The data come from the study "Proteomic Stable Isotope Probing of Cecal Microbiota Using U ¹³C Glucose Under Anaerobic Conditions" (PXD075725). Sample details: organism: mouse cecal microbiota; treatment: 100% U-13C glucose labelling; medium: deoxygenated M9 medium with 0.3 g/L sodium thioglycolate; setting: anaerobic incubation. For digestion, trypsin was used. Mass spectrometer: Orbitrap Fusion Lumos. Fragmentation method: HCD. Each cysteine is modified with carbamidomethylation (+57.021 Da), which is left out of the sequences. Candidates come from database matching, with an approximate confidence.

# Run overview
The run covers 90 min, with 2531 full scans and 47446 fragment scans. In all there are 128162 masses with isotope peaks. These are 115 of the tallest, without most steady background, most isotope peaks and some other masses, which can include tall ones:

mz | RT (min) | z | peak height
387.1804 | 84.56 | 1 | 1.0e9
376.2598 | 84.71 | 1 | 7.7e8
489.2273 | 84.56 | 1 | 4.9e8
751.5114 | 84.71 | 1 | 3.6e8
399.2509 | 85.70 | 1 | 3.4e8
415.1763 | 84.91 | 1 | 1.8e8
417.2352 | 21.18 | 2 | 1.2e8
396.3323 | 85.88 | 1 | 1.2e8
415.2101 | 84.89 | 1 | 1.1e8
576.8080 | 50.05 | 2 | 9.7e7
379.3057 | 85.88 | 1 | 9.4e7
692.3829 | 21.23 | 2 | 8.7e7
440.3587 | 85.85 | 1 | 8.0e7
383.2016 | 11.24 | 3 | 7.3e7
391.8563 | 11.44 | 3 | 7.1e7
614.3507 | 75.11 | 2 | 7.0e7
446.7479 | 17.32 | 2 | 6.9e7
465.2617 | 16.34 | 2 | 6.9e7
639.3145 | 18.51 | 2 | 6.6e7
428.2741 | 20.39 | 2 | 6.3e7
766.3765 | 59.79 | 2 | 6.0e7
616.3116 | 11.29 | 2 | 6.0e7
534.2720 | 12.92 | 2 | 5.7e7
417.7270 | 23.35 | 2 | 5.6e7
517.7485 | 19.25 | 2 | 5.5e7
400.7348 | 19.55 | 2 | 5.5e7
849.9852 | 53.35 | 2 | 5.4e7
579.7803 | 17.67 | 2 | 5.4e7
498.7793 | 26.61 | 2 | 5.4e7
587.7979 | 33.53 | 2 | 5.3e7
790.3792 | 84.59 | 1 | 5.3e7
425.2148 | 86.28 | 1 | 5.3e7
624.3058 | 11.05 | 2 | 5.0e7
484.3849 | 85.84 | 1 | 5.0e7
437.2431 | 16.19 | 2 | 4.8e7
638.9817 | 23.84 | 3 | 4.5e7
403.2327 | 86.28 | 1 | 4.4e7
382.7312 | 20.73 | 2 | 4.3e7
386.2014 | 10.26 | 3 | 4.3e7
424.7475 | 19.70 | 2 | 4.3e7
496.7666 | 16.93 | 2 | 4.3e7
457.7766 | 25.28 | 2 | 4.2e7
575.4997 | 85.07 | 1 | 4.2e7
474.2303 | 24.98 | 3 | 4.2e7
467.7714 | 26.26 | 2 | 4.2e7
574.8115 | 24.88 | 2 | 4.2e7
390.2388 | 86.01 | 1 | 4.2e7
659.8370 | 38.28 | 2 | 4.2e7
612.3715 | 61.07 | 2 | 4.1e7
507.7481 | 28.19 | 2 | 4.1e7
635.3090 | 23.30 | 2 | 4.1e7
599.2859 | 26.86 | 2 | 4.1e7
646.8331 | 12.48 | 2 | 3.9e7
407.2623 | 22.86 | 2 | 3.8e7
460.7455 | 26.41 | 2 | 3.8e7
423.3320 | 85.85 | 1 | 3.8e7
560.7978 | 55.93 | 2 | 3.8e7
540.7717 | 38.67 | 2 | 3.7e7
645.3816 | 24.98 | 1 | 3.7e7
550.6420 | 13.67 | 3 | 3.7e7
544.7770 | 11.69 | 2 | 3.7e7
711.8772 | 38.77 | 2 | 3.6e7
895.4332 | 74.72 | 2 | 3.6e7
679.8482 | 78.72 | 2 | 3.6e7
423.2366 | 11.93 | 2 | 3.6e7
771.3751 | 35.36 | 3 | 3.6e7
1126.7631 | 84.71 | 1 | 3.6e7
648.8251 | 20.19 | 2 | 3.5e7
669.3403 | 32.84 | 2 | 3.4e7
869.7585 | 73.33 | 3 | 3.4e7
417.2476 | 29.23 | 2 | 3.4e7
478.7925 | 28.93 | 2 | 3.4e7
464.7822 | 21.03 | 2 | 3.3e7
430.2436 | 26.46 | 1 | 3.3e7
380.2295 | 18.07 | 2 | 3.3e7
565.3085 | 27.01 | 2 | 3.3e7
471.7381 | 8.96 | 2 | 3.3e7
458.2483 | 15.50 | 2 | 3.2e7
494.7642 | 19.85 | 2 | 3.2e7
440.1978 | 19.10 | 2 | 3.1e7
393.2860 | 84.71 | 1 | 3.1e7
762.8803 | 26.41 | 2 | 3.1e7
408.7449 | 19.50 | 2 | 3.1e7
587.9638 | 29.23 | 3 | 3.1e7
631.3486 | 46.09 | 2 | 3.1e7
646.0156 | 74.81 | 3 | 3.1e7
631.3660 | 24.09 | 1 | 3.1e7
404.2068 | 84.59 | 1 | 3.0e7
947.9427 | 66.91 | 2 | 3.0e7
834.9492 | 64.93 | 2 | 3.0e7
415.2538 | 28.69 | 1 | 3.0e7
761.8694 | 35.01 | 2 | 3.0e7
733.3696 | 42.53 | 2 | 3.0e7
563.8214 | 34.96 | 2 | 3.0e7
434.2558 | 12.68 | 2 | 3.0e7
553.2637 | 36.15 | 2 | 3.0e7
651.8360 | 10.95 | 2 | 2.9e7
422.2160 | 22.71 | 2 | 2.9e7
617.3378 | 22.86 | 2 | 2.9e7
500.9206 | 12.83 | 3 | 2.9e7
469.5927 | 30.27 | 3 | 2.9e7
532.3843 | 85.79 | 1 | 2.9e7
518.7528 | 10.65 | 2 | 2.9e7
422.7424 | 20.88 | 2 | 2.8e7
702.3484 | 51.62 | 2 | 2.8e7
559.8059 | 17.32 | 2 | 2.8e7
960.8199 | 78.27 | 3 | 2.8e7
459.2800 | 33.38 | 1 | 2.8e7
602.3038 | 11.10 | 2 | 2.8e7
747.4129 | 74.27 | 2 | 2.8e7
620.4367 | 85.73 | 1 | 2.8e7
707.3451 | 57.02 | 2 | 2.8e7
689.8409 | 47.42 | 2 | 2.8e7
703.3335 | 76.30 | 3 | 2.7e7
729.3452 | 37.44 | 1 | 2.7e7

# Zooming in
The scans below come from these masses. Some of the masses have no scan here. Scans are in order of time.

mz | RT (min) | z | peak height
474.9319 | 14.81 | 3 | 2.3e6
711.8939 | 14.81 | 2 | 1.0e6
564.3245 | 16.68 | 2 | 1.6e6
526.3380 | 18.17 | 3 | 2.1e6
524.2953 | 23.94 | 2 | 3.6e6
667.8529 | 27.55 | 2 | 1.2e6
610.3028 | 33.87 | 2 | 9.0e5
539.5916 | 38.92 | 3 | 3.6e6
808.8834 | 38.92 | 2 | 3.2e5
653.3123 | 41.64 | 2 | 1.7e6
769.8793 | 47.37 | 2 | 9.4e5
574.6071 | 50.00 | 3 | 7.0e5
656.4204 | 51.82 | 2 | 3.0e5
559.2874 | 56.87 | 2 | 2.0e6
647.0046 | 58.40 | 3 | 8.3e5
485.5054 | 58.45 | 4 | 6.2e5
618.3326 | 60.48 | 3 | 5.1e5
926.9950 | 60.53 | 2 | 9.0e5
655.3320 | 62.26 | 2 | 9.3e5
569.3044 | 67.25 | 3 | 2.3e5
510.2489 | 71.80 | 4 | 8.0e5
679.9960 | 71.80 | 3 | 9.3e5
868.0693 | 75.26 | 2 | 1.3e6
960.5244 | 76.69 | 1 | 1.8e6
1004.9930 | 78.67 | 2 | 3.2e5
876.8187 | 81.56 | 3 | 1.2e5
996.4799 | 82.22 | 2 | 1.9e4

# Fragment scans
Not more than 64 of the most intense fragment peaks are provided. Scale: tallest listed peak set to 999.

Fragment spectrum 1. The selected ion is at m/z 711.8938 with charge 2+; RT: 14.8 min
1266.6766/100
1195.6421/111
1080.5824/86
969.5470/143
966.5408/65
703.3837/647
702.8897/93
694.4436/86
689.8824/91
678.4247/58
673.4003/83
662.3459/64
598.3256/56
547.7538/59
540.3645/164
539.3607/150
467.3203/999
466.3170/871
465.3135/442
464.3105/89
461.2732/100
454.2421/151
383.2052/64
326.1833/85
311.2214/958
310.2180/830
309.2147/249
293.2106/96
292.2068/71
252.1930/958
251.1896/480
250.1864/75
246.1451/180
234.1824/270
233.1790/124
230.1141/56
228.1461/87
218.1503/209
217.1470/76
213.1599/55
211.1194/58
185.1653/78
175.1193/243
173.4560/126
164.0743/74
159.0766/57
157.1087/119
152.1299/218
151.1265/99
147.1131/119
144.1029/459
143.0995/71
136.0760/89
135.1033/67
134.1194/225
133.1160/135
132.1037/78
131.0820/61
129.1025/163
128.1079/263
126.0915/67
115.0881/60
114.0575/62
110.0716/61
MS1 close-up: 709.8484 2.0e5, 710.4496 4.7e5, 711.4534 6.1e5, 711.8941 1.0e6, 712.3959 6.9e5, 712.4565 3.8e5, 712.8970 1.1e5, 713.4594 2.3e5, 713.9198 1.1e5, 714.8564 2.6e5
Fragment assignments: 175.12 (y1 +R), 969.55 (y11), 1195.64 (y13 +PE), 598.33 (y13++), 1266.68 (y14 +A), 228.15 (b2 +RA), 454.24 (b4 +PE), 966.54 (b10), 1080.58 (b12 +GG), 157.11 (y1-H2O), 326.18 (y3-NH3), 383.21 (y4-NH3), 211.12 (b2-NH3), 702.89 (precursor-H2O++), 703.38 (precursor-NH3++)
Matches:
* RAPEGTGIIAGGPAR	90%

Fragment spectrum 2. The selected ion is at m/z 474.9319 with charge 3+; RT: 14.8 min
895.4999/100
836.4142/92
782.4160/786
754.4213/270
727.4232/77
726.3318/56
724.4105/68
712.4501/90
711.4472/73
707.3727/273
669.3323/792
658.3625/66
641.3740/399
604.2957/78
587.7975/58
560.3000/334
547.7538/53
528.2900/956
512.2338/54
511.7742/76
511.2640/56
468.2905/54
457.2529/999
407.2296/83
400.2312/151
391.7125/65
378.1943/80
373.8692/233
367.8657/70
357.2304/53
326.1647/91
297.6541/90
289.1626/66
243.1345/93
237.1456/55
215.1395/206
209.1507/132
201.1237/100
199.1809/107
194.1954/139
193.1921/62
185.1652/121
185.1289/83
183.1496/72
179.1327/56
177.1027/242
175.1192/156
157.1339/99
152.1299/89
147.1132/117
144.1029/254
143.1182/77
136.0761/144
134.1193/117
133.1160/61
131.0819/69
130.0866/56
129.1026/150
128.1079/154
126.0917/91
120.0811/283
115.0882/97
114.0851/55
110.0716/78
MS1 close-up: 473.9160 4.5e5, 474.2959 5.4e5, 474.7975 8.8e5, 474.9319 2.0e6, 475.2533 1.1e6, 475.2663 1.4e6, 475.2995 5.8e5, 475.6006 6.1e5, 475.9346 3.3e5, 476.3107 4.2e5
Fragment assignments: 175.12 (y1 +R), 400.23 (y4 +GPA), 457.25 (y5 +G), 528.29 (y6 +A), 641.37 (y7 +I), 511.26 (b5), 669.33 (b7 +TG), 782.42 (b8 +I), 391.71 (b8++), 895.50 (b9 +I), 297.65 (b6-H2O++), 326.16 (b7-H2O++), 754.42 (a8), 157.13 (int IA-CO), 185.13 (int IA)
Matches:
* RAPEGTGIIAGGPAR	99%

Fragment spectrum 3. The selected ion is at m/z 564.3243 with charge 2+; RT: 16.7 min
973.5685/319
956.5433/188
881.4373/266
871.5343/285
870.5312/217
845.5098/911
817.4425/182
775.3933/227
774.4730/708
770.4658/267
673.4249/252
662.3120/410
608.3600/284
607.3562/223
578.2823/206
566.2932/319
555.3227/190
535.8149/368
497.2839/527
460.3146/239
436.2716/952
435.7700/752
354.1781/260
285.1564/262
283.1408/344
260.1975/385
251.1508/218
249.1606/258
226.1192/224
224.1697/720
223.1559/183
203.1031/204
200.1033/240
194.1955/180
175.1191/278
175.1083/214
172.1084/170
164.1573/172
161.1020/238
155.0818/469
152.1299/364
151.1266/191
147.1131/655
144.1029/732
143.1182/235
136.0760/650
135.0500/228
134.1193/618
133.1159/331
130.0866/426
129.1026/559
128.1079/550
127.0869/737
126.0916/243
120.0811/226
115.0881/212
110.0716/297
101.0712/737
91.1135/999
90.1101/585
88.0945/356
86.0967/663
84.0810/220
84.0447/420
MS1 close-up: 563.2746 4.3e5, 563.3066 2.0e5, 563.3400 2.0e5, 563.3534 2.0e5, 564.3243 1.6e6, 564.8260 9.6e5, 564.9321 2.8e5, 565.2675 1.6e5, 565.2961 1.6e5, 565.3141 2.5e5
Fragment assignments: 147.11 (y1 +K), 260.20 (y2 +I), 460.31 (y4 +TV), 673.42 (y6 +NV), 774.47 (y7 +T), 845.51 (y8 +A), 973.57 (y9 +Q), 535.81 (y10++ +P), 155.08 (b2 +GP), 283.14 (b3 +Q), 354.18 (b4 +A), 129.10 (y1-H2O), 130.09 (y1-NH3), 956.54 (y9-NH3), 127.09 (a2), 555.32 (precursor-H2O++), 84.04 (imm. Q-NH3), 84.08 (imm. K-NH3), 86.10 (imm. L/I), 101.07 (imm. Q)
Matches:
* GPQATNVTVIK	99%

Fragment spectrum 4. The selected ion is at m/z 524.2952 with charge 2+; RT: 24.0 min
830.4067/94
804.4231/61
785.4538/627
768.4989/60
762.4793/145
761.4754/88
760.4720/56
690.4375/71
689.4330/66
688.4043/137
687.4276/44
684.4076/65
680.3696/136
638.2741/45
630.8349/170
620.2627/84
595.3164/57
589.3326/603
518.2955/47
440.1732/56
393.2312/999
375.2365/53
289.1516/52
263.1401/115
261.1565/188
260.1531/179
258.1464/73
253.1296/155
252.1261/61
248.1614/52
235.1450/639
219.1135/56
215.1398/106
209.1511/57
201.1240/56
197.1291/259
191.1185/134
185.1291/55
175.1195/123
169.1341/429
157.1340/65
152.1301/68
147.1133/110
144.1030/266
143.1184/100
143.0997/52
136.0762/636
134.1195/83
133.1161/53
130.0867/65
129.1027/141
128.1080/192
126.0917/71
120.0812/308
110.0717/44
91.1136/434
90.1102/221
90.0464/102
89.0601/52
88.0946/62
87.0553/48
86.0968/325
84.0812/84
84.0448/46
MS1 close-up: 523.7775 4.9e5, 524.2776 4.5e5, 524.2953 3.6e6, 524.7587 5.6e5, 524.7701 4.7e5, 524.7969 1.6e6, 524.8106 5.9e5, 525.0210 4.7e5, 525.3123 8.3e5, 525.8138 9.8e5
Fragment assignments: 175.12 (y1 +R), 518.30 (y4 +ETI), 589.33 (y5 +A), 688.40 (y6 +V), 785.45 (y7 +P), 393.23 (y7++), 263.14 (b2 +YV), 235.15 (a2), 169.13 (int VP-CO), 197.13 (int VP), 215.14 (int TI), 84.04 (imm. E-H2O), 86.10 (imm. L/I), 136.08 (imm. Y)
Matches:
* YVPVAETIR	98%

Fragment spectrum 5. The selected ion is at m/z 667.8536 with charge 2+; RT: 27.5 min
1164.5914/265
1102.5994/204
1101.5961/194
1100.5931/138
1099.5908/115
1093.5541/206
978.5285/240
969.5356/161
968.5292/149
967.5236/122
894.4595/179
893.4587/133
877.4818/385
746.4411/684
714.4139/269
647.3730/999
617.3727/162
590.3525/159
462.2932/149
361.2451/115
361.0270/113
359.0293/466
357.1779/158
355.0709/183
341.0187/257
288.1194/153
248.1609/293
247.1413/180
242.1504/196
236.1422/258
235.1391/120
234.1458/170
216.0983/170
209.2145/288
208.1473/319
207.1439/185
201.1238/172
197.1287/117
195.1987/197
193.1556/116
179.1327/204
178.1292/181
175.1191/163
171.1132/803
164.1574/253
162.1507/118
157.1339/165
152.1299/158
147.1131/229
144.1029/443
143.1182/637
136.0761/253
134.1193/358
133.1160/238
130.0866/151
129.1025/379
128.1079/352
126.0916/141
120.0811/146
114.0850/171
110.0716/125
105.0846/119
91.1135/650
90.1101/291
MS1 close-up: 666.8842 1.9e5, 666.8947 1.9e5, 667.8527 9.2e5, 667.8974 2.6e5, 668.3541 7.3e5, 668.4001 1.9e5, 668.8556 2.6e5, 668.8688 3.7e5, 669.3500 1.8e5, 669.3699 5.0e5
Fragment assignments: 147.11 (y1 +K), 248.16 (y2 +T), 361.25 (y3 +L), 462.29 (y4 +T), 590.35 (y6 +GA), 647.37 (y7 +G), 746.44 (y8 +V), 877.48 (y9 +M), 978.53 (y10 +T), 1093.55 (y11 +D), 1164.59 (y12 +A), 171.11 (b2 +VA), 242.15 (b3 +A), 357.18 (b4 +D), 129.10 (y1-H2O), 130.09 (y1-NH3), 143.12 (a2), 288.12 (int ADT)
Matches:
* VAADTMVGGATLTK	99%

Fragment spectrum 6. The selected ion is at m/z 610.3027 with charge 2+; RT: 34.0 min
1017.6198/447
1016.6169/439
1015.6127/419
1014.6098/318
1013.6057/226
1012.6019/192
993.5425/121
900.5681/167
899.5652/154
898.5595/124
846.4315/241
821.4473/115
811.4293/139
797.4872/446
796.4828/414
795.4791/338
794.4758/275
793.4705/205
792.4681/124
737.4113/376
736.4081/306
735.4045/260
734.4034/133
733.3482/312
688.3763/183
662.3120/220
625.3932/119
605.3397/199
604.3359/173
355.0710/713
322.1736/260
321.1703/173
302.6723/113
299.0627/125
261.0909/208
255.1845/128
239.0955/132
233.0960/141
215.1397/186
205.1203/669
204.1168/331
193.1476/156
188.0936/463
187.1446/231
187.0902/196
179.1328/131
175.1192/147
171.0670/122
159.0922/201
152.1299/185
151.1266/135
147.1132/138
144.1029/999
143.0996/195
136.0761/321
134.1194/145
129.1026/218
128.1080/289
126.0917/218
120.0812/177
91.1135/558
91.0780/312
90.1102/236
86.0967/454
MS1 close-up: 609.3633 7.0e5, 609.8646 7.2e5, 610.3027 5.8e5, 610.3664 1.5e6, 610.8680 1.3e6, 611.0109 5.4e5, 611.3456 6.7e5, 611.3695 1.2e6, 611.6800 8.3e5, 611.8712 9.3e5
Fragment assignments: 175.12 (y1 +R), 662.31 (y6), 733.35 (y7 +A), 846.43 (y8 +L), 261.09 (b2 +EM), 233.10 (a2), 86.10 (imm. L/I)
Matches:
* EMILASDVEGR	90%

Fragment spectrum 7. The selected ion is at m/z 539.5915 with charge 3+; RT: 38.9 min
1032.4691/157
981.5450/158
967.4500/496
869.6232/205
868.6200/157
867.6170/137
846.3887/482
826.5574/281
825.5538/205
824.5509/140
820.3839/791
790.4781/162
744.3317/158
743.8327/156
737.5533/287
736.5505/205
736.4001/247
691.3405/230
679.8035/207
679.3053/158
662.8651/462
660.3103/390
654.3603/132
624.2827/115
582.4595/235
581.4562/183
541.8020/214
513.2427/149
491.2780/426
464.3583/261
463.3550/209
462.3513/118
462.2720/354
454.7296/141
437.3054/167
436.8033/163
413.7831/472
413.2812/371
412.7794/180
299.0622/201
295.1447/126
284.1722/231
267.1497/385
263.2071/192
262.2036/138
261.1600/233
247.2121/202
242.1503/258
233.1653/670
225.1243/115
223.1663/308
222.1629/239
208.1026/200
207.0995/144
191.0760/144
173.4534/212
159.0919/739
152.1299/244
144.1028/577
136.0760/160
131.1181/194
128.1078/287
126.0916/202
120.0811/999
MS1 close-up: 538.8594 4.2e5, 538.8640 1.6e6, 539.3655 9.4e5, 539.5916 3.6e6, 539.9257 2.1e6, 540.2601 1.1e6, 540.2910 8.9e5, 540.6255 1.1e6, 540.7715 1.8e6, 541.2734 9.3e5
Fragment assignments: 284.17 (y2 +HK), 513.24 (y4 +ND), 660.31 (y5 +F), 846.39 (y6 +W), 1032.47 (y7 +W), 624.28 (y10++ +GSA), 242.15 (b2 +IQ), 679.31 (y11-H2O++), 679.80 (y11-NH3++), 743.83 (y12-NH3++), 225.12 (b2-NH3), 120.08 (imm. F), 159.09 (imm. W), 744.33 (y12-NH3++ isotope)
Matches:
* IQQGSAWWFNDHK	99%

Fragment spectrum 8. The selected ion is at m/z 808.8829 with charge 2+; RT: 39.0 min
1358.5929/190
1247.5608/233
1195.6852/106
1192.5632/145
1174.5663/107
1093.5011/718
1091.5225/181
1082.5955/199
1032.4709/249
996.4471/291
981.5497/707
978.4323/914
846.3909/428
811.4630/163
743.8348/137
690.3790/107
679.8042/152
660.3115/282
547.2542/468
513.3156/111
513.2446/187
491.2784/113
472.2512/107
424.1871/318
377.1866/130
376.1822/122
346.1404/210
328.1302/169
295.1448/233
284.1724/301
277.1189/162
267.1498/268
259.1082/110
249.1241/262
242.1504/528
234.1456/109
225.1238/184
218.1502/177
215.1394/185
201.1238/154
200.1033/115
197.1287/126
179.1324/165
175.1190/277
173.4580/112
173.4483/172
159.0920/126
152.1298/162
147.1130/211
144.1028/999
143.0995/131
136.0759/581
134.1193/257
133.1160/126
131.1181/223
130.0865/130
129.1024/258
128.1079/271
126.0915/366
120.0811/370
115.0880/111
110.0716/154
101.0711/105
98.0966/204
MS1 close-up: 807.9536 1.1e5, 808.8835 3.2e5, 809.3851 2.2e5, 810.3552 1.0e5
The same neutral mass as scan 7, in a different charge state and at about the same time. The peaks in common include that scan's b2, y2, y4, y5, y6 and y7.
Fragment assignments: 147.11 (y1 +K), 284.17 (y2 +H), 513.24 (y4 +ND), 660.31 (y5 +F), 846.39 (y6 +W), 1032.47 (y7 +W), 1247.56 (y10 +GSA), 242.15 (b2 +IQ), 129.10 (y1-H2O), 130.09 (y1-NH3), 1358.59 (y11-NH3), 679.80 (y11-NH3++), 743.83 (y12-NH3++), 225.12 (b2-NH3), 101.07 (imm. Q), 110.07 (imm. H), 120.08 (imm. F), 159.09 (imm. W)
Matches:
* IQQGSAWWFNDHK	99%

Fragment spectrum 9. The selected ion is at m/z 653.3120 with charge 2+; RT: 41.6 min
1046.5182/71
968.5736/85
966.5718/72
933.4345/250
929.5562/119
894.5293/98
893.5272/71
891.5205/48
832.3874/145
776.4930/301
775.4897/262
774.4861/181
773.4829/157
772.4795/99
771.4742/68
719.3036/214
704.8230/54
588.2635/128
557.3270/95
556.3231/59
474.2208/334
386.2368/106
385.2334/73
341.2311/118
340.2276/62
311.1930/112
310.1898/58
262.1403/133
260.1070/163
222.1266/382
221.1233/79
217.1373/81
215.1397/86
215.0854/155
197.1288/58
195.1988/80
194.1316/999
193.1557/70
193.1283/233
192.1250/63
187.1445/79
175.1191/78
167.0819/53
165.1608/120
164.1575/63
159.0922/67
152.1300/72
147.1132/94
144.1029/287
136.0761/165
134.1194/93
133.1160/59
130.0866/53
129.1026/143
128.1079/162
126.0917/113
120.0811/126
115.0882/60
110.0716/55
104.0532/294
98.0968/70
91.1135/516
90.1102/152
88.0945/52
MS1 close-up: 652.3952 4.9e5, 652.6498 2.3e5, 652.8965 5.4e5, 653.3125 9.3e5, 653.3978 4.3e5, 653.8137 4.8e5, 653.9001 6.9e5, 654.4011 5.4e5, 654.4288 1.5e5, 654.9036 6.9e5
Fragment assignments: 147.11 (y1 +K), 262.14 (y2 +D), 474.22 (y4 +PD), 588.26 (y5 +N), 719.30 (y6 +M), 832.39 (y7 +I), 933.43 (y8 +T), 1046.52 (y9 +L), 260.11 (b3 +GAM), 129.10 (y1-H2O), 130.09 (y1-NH3), 104.05 (imm. M)
Matches:
* GAMLTIMNPDDK	99%

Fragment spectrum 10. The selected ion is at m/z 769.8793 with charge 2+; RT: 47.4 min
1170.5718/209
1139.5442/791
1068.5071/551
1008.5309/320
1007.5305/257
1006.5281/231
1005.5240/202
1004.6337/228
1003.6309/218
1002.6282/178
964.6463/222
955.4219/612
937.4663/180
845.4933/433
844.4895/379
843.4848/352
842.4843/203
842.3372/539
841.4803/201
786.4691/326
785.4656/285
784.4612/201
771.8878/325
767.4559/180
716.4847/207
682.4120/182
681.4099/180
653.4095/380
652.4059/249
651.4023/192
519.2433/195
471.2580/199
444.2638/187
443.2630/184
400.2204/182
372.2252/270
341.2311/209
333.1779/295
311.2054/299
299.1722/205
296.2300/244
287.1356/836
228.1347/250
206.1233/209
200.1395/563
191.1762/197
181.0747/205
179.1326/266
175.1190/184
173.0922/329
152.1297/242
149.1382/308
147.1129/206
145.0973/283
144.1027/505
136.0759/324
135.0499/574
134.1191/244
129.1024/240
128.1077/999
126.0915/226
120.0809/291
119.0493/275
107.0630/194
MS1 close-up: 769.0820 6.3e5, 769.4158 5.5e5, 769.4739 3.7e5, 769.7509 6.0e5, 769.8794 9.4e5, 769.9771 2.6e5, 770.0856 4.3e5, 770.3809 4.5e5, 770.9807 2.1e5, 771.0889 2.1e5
Fragment assignments: 147.11 (y1 +K), 333.18 (y3 +GE), 519.24 (y5 +AD), 842.34 (y7 +CY), 955.42 (y8 +I), 1068.51 (y9 +L), 1139.54 (y10 +A), 173.09 (b2 +TA), 287.14 (b3 +N), 400.22 (b4 +I), 471.26 (b5 +A), 129.10 (y1-H2O), 145.10 (a2), 372.23 (a4), 443.26 (a5), 299.17 (int ANI), 136.08 (imm. Y)
Matches:
* TANIALICYADGEK	99%

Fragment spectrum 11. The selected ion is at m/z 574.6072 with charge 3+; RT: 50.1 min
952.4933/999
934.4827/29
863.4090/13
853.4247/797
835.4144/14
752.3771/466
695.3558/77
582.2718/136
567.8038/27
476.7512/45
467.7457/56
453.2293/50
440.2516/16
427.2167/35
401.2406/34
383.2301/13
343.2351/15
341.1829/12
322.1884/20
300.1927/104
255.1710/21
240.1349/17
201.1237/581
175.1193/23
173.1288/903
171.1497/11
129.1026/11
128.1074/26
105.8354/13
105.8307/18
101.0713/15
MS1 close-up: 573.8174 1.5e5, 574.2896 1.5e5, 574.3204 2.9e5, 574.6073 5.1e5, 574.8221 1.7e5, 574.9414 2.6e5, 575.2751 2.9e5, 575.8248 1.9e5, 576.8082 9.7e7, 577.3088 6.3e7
Fragment assignments: 175.12 (y1 +R), 835.41 (y6), 934.48 (y7 +V), 467.75 (y7++)
Matches:
* DEYLEHVRDKTCR as its M+1 isotope	30%

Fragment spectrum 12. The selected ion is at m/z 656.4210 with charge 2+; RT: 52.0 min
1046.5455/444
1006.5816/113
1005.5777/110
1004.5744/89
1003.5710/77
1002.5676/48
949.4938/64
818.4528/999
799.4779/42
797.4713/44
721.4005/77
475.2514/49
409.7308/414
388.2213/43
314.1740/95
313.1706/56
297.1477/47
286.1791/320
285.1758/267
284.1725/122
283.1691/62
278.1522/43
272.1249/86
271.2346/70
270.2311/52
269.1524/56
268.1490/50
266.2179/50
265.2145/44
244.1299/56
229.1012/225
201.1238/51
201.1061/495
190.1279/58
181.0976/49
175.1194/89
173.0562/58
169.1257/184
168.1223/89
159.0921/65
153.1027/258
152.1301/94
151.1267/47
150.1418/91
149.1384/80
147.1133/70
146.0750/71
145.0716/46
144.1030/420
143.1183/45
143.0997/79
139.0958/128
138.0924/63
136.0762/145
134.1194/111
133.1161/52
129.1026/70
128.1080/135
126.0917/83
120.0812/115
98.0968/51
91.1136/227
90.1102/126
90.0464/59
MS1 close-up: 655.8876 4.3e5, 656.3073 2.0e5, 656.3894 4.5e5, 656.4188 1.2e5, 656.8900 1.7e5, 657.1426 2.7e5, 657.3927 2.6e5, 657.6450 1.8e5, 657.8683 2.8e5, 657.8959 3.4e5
Fragment assignments: no ion series assigned
Matches: unknown

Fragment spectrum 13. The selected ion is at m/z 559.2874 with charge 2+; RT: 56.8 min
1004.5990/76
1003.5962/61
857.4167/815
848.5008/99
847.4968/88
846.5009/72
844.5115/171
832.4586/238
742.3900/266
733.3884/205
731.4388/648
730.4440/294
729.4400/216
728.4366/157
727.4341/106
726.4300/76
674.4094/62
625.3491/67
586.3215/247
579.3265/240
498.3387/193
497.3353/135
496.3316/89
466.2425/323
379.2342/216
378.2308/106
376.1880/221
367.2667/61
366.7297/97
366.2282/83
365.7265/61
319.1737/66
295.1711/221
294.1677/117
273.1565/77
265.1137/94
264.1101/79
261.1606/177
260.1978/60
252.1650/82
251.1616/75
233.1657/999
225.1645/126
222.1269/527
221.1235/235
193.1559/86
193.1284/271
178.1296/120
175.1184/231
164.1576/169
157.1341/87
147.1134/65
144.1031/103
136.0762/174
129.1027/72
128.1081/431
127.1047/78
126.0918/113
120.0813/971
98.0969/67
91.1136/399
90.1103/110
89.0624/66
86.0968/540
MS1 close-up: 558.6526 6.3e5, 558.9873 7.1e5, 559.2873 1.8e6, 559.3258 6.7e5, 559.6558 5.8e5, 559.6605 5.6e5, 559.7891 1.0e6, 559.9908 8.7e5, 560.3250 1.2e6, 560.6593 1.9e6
Fragment assignments: 147.11 (y1 +K), 579.33 (y4 +FRE), 742.39 (y5 +Y), 857.42 (y6 +D), 261.16 (b2 +FL), 376.19 (b3 +D), 129.10 (y1-H2O), 233.17 (a2), 86.10 (imm. L/I), 120.08 (imm. F), 136.08 (imm. Y)
Matches:
* FLDYFREK	35%

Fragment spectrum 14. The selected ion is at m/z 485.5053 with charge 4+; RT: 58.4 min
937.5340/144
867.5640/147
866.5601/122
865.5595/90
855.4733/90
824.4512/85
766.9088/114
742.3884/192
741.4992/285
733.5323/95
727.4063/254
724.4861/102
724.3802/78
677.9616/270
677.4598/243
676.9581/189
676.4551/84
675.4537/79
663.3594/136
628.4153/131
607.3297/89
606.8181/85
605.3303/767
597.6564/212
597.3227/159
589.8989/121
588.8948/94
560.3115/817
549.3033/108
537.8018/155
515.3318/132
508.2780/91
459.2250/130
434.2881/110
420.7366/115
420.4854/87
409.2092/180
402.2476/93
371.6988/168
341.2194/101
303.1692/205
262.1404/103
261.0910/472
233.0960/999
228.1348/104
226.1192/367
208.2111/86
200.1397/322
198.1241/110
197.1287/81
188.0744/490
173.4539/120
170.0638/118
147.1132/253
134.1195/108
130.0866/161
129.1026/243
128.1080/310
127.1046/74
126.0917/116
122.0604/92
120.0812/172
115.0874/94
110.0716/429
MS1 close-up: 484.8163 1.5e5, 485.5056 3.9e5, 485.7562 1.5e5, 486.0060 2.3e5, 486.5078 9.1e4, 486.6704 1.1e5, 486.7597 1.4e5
Fragment assignments: 147.11 (y1 +K), 262.14 (y2 +D), 409.21 (y3 +F), 508.28 (y4 +V), 605.33 (y5 +P), 303.17 (y5++), 742.39 (y6 +H), 371.70 (y6++), 855.47 (y7 +L), 549.30 (y9++ +EL), 606.82 (y10++ +D), 663.36 (y11++ +L), 727.41 (y12++ +K), 560.31 (y14+++ +PQ), 420.49 (y14++++), 261.09 (b2 +ME), 129.10 (y1-H2O), 130.09 (y1-NH3), 724.38 (y6-H2O), 233.10 (a2), 197.13 (int PV), 198.12 (int PQ-CO), 226.12 (int PQ), 459.23 (int PVFD), 110.07 (imm. H), 120.08 (imm. F), 420.74 (y14++++ isotope)
Matches:
* MEPQKLDELLHPVFDK	99%

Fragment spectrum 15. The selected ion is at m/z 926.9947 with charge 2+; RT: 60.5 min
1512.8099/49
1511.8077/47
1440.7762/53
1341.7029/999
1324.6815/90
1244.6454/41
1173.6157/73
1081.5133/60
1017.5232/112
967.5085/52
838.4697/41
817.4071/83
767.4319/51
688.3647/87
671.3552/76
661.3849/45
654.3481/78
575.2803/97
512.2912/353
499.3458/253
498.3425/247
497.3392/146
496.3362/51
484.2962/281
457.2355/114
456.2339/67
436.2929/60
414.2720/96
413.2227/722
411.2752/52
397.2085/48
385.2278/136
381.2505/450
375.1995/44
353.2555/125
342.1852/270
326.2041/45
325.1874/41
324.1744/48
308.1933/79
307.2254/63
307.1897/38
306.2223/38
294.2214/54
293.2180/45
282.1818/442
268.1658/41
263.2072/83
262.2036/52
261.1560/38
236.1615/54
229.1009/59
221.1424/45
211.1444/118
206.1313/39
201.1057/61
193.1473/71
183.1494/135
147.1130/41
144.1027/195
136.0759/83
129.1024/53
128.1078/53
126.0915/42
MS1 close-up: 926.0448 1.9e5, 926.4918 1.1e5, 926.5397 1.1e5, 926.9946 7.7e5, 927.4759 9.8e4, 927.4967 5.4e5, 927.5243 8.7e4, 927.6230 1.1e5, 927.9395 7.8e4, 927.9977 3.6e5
Fragment assignments: 147.11 (y1 +K), 261.16 (y2 +N), 375.20 (y3 +N), 575.28 (y5 +AE), 688.36 (y6 +I), 817.41 (y7 +E), 1017.52 (y9 +TV), 1173.62 (y11 +GV), 1244.65 (y12 +A), 1341.70 (y13 +P), 671.36 (y13++), 1440.78 (y14 +V), 1511.81 (y15 +A), 229.10 (b2 +MP), 342.19 (b3 +I), 413.22 (b4 +A), 512.29 (b5 +V), 129.10 (y1-H2O), 1324.68 (y13-NH3), 324.17 (b3-H2O), 201.11 (a2), 385.23 (a4), 484.30 (a5), 183.15 (int PI-CO), 211.14 (int PI), 268.17 (int AVP), 282.18 (int PIA), 325.19 (int VPAG), 381.25 (int PIAV), 1512.81 (y15 isotope)
Matches:
* MPIAVPAGVTVEIAENNK	99%

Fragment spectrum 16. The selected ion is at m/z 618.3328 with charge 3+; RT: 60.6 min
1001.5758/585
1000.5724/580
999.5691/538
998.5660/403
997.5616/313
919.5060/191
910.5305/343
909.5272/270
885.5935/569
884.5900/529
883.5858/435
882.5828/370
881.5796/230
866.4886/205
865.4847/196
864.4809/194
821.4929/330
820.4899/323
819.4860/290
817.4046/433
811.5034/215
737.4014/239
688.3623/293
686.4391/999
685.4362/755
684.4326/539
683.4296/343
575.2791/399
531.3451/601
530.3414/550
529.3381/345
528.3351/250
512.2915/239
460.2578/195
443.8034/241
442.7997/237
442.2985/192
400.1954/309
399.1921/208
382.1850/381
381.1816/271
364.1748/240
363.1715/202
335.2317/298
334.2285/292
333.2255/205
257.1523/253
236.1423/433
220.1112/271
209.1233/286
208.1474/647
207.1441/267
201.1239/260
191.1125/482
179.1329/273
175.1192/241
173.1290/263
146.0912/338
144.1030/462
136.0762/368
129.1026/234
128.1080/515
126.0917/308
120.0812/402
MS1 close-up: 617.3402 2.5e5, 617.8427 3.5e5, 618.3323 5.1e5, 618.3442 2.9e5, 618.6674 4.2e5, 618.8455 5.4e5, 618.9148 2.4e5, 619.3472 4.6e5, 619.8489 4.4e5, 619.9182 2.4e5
The same neutral mass as scan 15, at another charge and at about the same time. Shared peaks include scan 15's b5, y5, y6 and y7.
Fragment assignments: 575.28 (y5), 688.36 (y6 +I), 817.40 (y7 +E), 512.29 (b5), 737.40 (b8 +PAG), 129.10 (y1-H2O), 919.51 (b10-H2O)
Matches:
* MPIAVPAGVTVEIAENNK	90%

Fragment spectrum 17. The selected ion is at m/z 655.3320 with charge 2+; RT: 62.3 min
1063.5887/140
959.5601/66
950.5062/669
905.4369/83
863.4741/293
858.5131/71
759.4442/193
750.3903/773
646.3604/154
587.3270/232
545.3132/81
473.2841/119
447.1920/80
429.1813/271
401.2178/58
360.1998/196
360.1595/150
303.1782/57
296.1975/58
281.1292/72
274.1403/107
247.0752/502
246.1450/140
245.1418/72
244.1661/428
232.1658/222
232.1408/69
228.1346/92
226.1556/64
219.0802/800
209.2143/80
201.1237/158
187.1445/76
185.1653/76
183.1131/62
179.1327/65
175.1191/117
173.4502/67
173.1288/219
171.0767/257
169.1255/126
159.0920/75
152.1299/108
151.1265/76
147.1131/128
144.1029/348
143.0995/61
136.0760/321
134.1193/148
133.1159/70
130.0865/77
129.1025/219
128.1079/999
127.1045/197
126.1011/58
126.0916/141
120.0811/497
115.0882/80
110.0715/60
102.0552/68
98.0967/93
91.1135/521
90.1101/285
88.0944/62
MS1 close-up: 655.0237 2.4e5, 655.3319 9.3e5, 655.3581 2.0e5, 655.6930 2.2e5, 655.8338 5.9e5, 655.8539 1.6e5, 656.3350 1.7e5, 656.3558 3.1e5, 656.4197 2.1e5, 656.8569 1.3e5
Fragment assignments: 175.12 (y1 +R), 232.14 (y2 +G), 303.18 (y3 +A), 360.20 (y4 +G), 473.28 (y5 +L), 587.33 (y6 +N), 750.39 (y7 +Y), 863.47 (y8 +I), 950.51 (y9 +S), 1063.59 (y10 +L), 247.08 (b2 +DM), 360.16 (b3 +L), 447.19 (b4 +S), 429.18 (b4-H2O), 219.08 (a2), 136.08 (imm. Y)
Matches:
* DMLSIYNLGAGR	99%

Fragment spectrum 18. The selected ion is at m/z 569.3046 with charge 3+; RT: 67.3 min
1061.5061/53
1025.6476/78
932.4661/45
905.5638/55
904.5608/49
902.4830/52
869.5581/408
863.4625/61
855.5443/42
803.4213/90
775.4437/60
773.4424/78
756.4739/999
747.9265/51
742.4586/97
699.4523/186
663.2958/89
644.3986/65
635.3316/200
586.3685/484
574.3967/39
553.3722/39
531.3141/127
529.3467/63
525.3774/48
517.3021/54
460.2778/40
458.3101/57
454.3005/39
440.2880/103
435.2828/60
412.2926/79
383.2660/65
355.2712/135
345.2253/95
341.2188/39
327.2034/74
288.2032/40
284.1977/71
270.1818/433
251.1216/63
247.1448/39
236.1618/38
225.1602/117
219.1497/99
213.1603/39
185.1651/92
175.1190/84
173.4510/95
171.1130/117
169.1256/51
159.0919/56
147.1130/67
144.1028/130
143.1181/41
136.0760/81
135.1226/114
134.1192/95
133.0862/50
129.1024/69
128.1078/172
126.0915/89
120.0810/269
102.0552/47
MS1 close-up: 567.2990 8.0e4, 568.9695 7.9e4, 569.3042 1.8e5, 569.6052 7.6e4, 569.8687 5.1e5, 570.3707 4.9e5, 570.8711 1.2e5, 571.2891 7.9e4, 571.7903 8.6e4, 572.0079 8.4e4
Fragment assignments: 147.11 (y1 +K), 773.44 (y6), 902.48 (y7 +E), 171.11 (b2 +GL), 284.20 (b3 +I), 341.22 (b4 +G), 803.42 (b8), 932.47 (b9 +E), 129.10 (y1-H2O), 143.12 (a2), 102.06 (imm. E), 136.08 (imm. Y)
Matches:
* GLIGGELYEMPLERK as its M+1 isotope	35%

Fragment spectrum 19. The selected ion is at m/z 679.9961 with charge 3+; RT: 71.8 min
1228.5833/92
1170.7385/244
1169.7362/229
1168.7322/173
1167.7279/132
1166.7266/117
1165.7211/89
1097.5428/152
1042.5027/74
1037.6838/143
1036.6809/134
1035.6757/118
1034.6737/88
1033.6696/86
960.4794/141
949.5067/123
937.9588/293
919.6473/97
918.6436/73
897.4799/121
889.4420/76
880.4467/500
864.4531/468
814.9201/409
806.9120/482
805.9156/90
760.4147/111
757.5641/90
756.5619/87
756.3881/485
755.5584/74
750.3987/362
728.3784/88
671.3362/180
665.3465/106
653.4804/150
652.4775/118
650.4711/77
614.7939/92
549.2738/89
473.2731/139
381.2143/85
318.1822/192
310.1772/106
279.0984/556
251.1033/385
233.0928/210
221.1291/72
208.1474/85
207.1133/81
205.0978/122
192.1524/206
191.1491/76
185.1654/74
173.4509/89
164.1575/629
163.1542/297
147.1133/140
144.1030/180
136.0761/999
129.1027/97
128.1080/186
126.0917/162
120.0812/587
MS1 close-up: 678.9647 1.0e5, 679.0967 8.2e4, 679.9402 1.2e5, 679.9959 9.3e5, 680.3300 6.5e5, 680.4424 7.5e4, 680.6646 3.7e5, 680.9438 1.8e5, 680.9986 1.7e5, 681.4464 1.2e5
Fragment assignments: 147.11 (y1 +K), 310.18 (y2 +Y), 381.21 (y3 +A), 889.44 (y7), 960.48 (y8 +A), 1097.54 (y9 +H), 549.27 (y9++), 1228.58 (y10 +M), 614.79 (y10++), 671.34 (y11++ +I), 756.39 (y13++ +GI), 806.91 (y14++ +T), 880.45 (y15++ +F), 937.96 (y16++ +D), 279.10 (b2 +YD), 129.10 (y1-H2O), 251.10 (a2), 120.08 (imm. F), 136.08 (imm. Y)
Matches:
* YDFTGIIMHAEHLEAYK	99%

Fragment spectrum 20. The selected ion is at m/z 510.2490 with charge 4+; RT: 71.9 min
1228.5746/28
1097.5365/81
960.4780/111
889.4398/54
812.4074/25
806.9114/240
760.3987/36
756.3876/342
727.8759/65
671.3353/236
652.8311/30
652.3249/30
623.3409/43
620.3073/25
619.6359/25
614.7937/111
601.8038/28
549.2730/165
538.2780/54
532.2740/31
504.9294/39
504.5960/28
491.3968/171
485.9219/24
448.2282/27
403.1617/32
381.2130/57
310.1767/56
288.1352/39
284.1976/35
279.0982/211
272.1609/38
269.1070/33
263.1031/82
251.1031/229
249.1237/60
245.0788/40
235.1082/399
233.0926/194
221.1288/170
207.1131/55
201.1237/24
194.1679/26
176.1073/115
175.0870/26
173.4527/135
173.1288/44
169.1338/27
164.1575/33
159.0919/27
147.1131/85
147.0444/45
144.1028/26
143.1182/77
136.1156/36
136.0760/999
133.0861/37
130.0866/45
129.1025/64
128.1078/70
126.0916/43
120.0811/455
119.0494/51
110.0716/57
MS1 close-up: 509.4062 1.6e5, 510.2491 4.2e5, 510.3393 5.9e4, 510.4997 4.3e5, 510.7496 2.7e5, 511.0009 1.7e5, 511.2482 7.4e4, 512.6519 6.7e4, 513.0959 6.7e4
Same neutral mass as scan 19, at another charge and at about the same time. Shared peaks include scan 19's y8, y9, y9++, y10, y10++, y11++, y13++ and y14++.
Fragment assignments: 147.11 (y1 +K), 310.18 (y2 +Y), 381.21 (y3 +A), 623.34 (y5 +LE), 760.40 (y6 +H), 889.44 (y7 +E), 960.48 (y8 +A), 1097.54 (y9 +H), 549.27 (y9++), 1228.57 (y10 +M), 614.79 (y10++), 671.34 (y11++ +I), 727.88 (y12++ +I), 756.39 (y13++ +G), 504.60 (y13+++), 806.91 (y14++ +T), 538.28 (y14+++), 279.10 (b2 +YD), 129.10 (y1-H2O), 130.09 (y1-NH3), 251.10 (a2), 207.11 (int AY-CO), 221.13 (int FT-CO), 235.11 (int AY), 249.12 (int FT), 263.10 (int DF), 269.11 (int MH), 272.16 (int TGI), 284.20 (int GII), 110.07 (imm. H), 120.08 (imm. F), 136.08 (imm. Y), 504.93 (y13+++ isotope)
Matches:
* YDFTGIIMHAEHLEAYK	99%

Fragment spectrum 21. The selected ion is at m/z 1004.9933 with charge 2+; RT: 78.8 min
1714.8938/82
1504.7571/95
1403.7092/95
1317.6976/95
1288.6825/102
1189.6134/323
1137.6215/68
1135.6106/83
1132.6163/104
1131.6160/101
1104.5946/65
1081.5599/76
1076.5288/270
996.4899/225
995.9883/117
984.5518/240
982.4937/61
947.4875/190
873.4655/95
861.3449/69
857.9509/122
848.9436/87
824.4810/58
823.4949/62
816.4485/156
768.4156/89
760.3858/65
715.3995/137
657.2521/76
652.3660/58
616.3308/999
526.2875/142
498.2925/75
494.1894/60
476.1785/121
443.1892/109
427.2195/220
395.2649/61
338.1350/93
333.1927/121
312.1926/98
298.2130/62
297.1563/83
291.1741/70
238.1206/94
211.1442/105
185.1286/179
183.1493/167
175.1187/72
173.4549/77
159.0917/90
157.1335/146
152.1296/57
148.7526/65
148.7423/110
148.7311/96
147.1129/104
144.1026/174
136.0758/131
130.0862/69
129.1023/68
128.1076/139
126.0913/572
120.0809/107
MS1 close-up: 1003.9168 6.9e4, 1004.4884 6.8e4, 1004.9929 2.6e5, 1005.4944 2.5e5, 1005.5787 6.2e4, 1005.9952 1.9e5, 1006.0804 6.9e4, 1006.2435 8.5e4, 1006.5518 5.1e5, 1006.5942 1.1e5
Fragment assignments: 147.11 (y1 +K), 333.19 (y2 +W), 984.55 (y8), 1131.62 (y9 +F), 1317.70 (y10 +W), 129.10 (y1-H2O), 130.09 (y1-NH3), 338.14 (b3-NH3), 861.34 (b7-NH3), 995.99 (precursor-H2O++), 996.49 (precursor-NH3++), 297.16 (int PAQ), 652.37 (int PAQLLE), 120.08 (imm. F), 136.08 (imm. Y), 159.09 (imm. W), 1132.62 (y9 isotope)
Matches:
* QPESSYWFPAQLLEWK	90%

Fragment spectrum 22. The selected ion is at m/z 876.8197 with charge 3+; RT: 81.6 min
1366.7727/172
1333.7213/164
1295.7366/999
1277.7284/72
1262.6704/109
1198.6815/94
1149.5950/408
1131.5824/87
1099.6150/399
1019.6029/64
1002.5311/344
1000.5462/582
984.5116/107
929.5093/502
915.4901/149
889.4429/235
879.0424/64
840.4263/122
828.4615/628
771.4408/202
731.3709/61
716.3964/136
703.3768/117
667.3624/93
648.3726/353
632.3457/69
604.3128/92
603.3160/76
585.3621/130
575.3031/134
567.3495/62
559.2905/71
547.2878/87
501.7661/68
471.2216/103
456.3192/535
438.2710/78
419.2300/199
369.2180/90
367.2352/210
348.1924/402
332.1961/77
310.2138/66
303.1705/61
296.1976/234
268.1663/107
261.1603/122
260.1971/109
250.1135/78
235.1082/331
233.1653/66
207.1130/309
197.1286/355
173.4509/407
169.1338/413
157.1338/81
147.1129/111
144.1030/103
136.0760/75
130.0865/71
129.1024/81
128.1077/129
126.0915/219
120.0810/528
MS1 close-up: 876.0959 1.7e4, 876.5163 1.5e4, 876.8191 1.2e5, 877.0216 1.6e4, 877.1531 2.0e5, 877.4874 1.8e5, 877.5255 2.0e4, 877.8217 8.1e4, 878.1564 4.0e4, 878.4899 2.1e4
Fragment assignments: 147.11 (y1 +K), 260.20 (y2 +L), 456.32 (y4 +PV), 585.36 (y5 +E), 771.44 (y6 +W), 828.46 (y7 +G), 929.51 (y8 +T), 1000.55 (y9 +A), 1099.62 (y10 +V), 1198.68 (y11 +V), 1295.74 (y12 +P), 648.37 (y12++), 1366.77 (y13 +A), 235.11 (b2 +SF), 348.19 (b3 +I), 419.23 (b4 +A), 547.29 (b5 +Q), 604.31 (b6 +G), 703.38 (b7 +V), 889.44 (b9 +DA), 1002.53 (b10 +I), 1149.60 (b11 +F), 1262.67 (b12 +I), 1333.72 (b13 +A), 129.10 (y1-H2O), 130.09 (y1-NH3), 567.35 (y5-H2O), 1277.73 (y12-H2O), 984.51 (b10-H2O), 1131.58 (b11-H2O), 207.11 (a2), 169.13 (int PV-CO), 197.13 (int PV), 233.17 (int FI-CO), 261.16 (int FI), 268.17 (int APV), 296.20 (int PVV), 310.21 (int PVL), 332.20 (int FIA), 367.24 (int APVV), 120.08 (imm. F)
Matches:
* SFIAQGVDAIFIAPVVATGWEPVLK	99%

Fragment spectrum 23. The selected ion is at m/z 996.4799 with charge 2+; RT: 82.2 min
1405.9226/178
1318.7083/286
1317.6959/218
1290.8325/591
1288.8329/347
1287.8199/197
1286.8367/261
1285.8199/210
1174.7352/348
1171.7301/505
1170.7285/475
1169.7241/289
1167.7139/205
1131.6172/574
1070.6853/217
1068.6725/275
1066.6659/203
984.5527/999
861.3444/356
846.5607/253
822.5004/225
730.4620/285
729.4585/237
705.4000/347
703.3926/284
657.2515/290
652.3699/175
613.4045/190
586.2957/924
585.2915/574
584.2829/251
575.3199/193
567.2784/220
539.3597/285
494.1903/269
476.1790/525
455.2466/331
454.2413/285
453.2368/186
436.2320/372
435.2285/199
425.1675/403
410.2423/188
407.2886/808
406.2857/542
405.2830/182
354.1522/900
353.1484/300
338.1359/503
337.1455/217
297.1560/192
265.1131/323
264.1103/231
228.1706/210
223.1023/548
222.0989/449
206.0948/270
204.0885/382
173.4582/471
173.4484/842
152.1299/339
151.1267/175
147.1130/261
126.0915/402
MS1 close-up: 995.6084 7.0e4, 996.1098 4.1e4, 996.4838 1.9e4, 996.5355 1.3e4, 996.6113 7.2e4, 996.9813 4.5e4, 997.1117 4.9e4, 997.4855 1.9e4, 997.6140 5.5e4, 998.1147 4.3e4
Against scan 21, this peptide measures about 17.03 Da lighter. Recurring here: that scan's y1, y8, y9 and y10.
Fragment assignments: 147.11 (y1 +K), 575.32 (y4 +LEW), 984.55 (y8), 1131.62 (y9 +F), 1317.70 (y10 +W), 338.14 (b3 +(-17.03)-QPE), 425.17 (b4 +S), 861.34 (b7 +SYW), 494.19 (b5-H2O), 657.25 (b6-H2O), 1318.71 (y10 isotope)
Matches:
* (-17.03)-QPESSYWFPAQLLEWK	90%

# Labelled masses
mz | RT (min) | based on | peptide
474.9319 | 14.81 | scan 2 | RAPEGTGIIAGGPAR
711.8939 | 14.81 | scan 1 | RAPEGTGIIAGGPAR
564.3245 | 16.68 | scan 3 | GPQATNVTVIK
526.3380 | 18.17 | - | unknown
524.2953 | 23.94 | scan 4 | YVPVAETIR
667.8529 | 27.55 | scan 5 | VAADTMVGGATLTK
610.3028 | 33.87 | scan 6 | EMILASDVEGR
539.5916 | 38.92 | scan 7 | IQQGSAWWFNDHK
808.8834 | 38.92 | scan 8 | IQQGSAWWFNDHK
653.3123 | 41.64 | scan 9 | GAMLTIMNPDDK
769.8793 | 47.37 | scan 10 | TANIALICYADGEK
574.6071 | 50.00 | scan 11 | DEYLEHVRDKTCR as its M+1 isotope (only a guess)
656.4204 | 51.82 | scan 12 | unknown
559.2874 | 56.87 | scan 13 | FLDYFREK (only a guess)
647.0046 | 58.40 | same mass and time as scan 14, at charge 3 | MEPQKLDELLHPVFDK
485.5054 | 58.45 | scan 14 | MEPQKLDELLHPVFDK
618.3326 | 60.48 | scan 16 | MPIAVPAGVTVEIAENNK
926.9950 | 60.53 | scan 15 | MPIAVPAGVTVEIAENNK
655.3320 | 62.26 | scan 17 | DMLSIYNLGAGR
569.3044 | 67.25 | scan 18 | GLIGGELYEMPLERK as its M+1 isotope (only a guess)
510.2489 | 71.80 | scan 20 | YDFTGIIMHAEHLEAYK
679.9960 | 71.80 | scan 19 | YDFTGIIMHAEHLEAYK
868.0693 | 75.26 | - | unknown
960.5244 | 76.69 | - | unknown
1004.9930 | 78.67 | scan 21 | QPESSYWFPAQLLEWK
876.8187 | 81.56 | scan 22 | SFIAQGVDAIFIAPVVATGWEPVLK
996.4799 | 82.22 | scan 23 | (-17.03)-QPESSYWFPAQLLEWK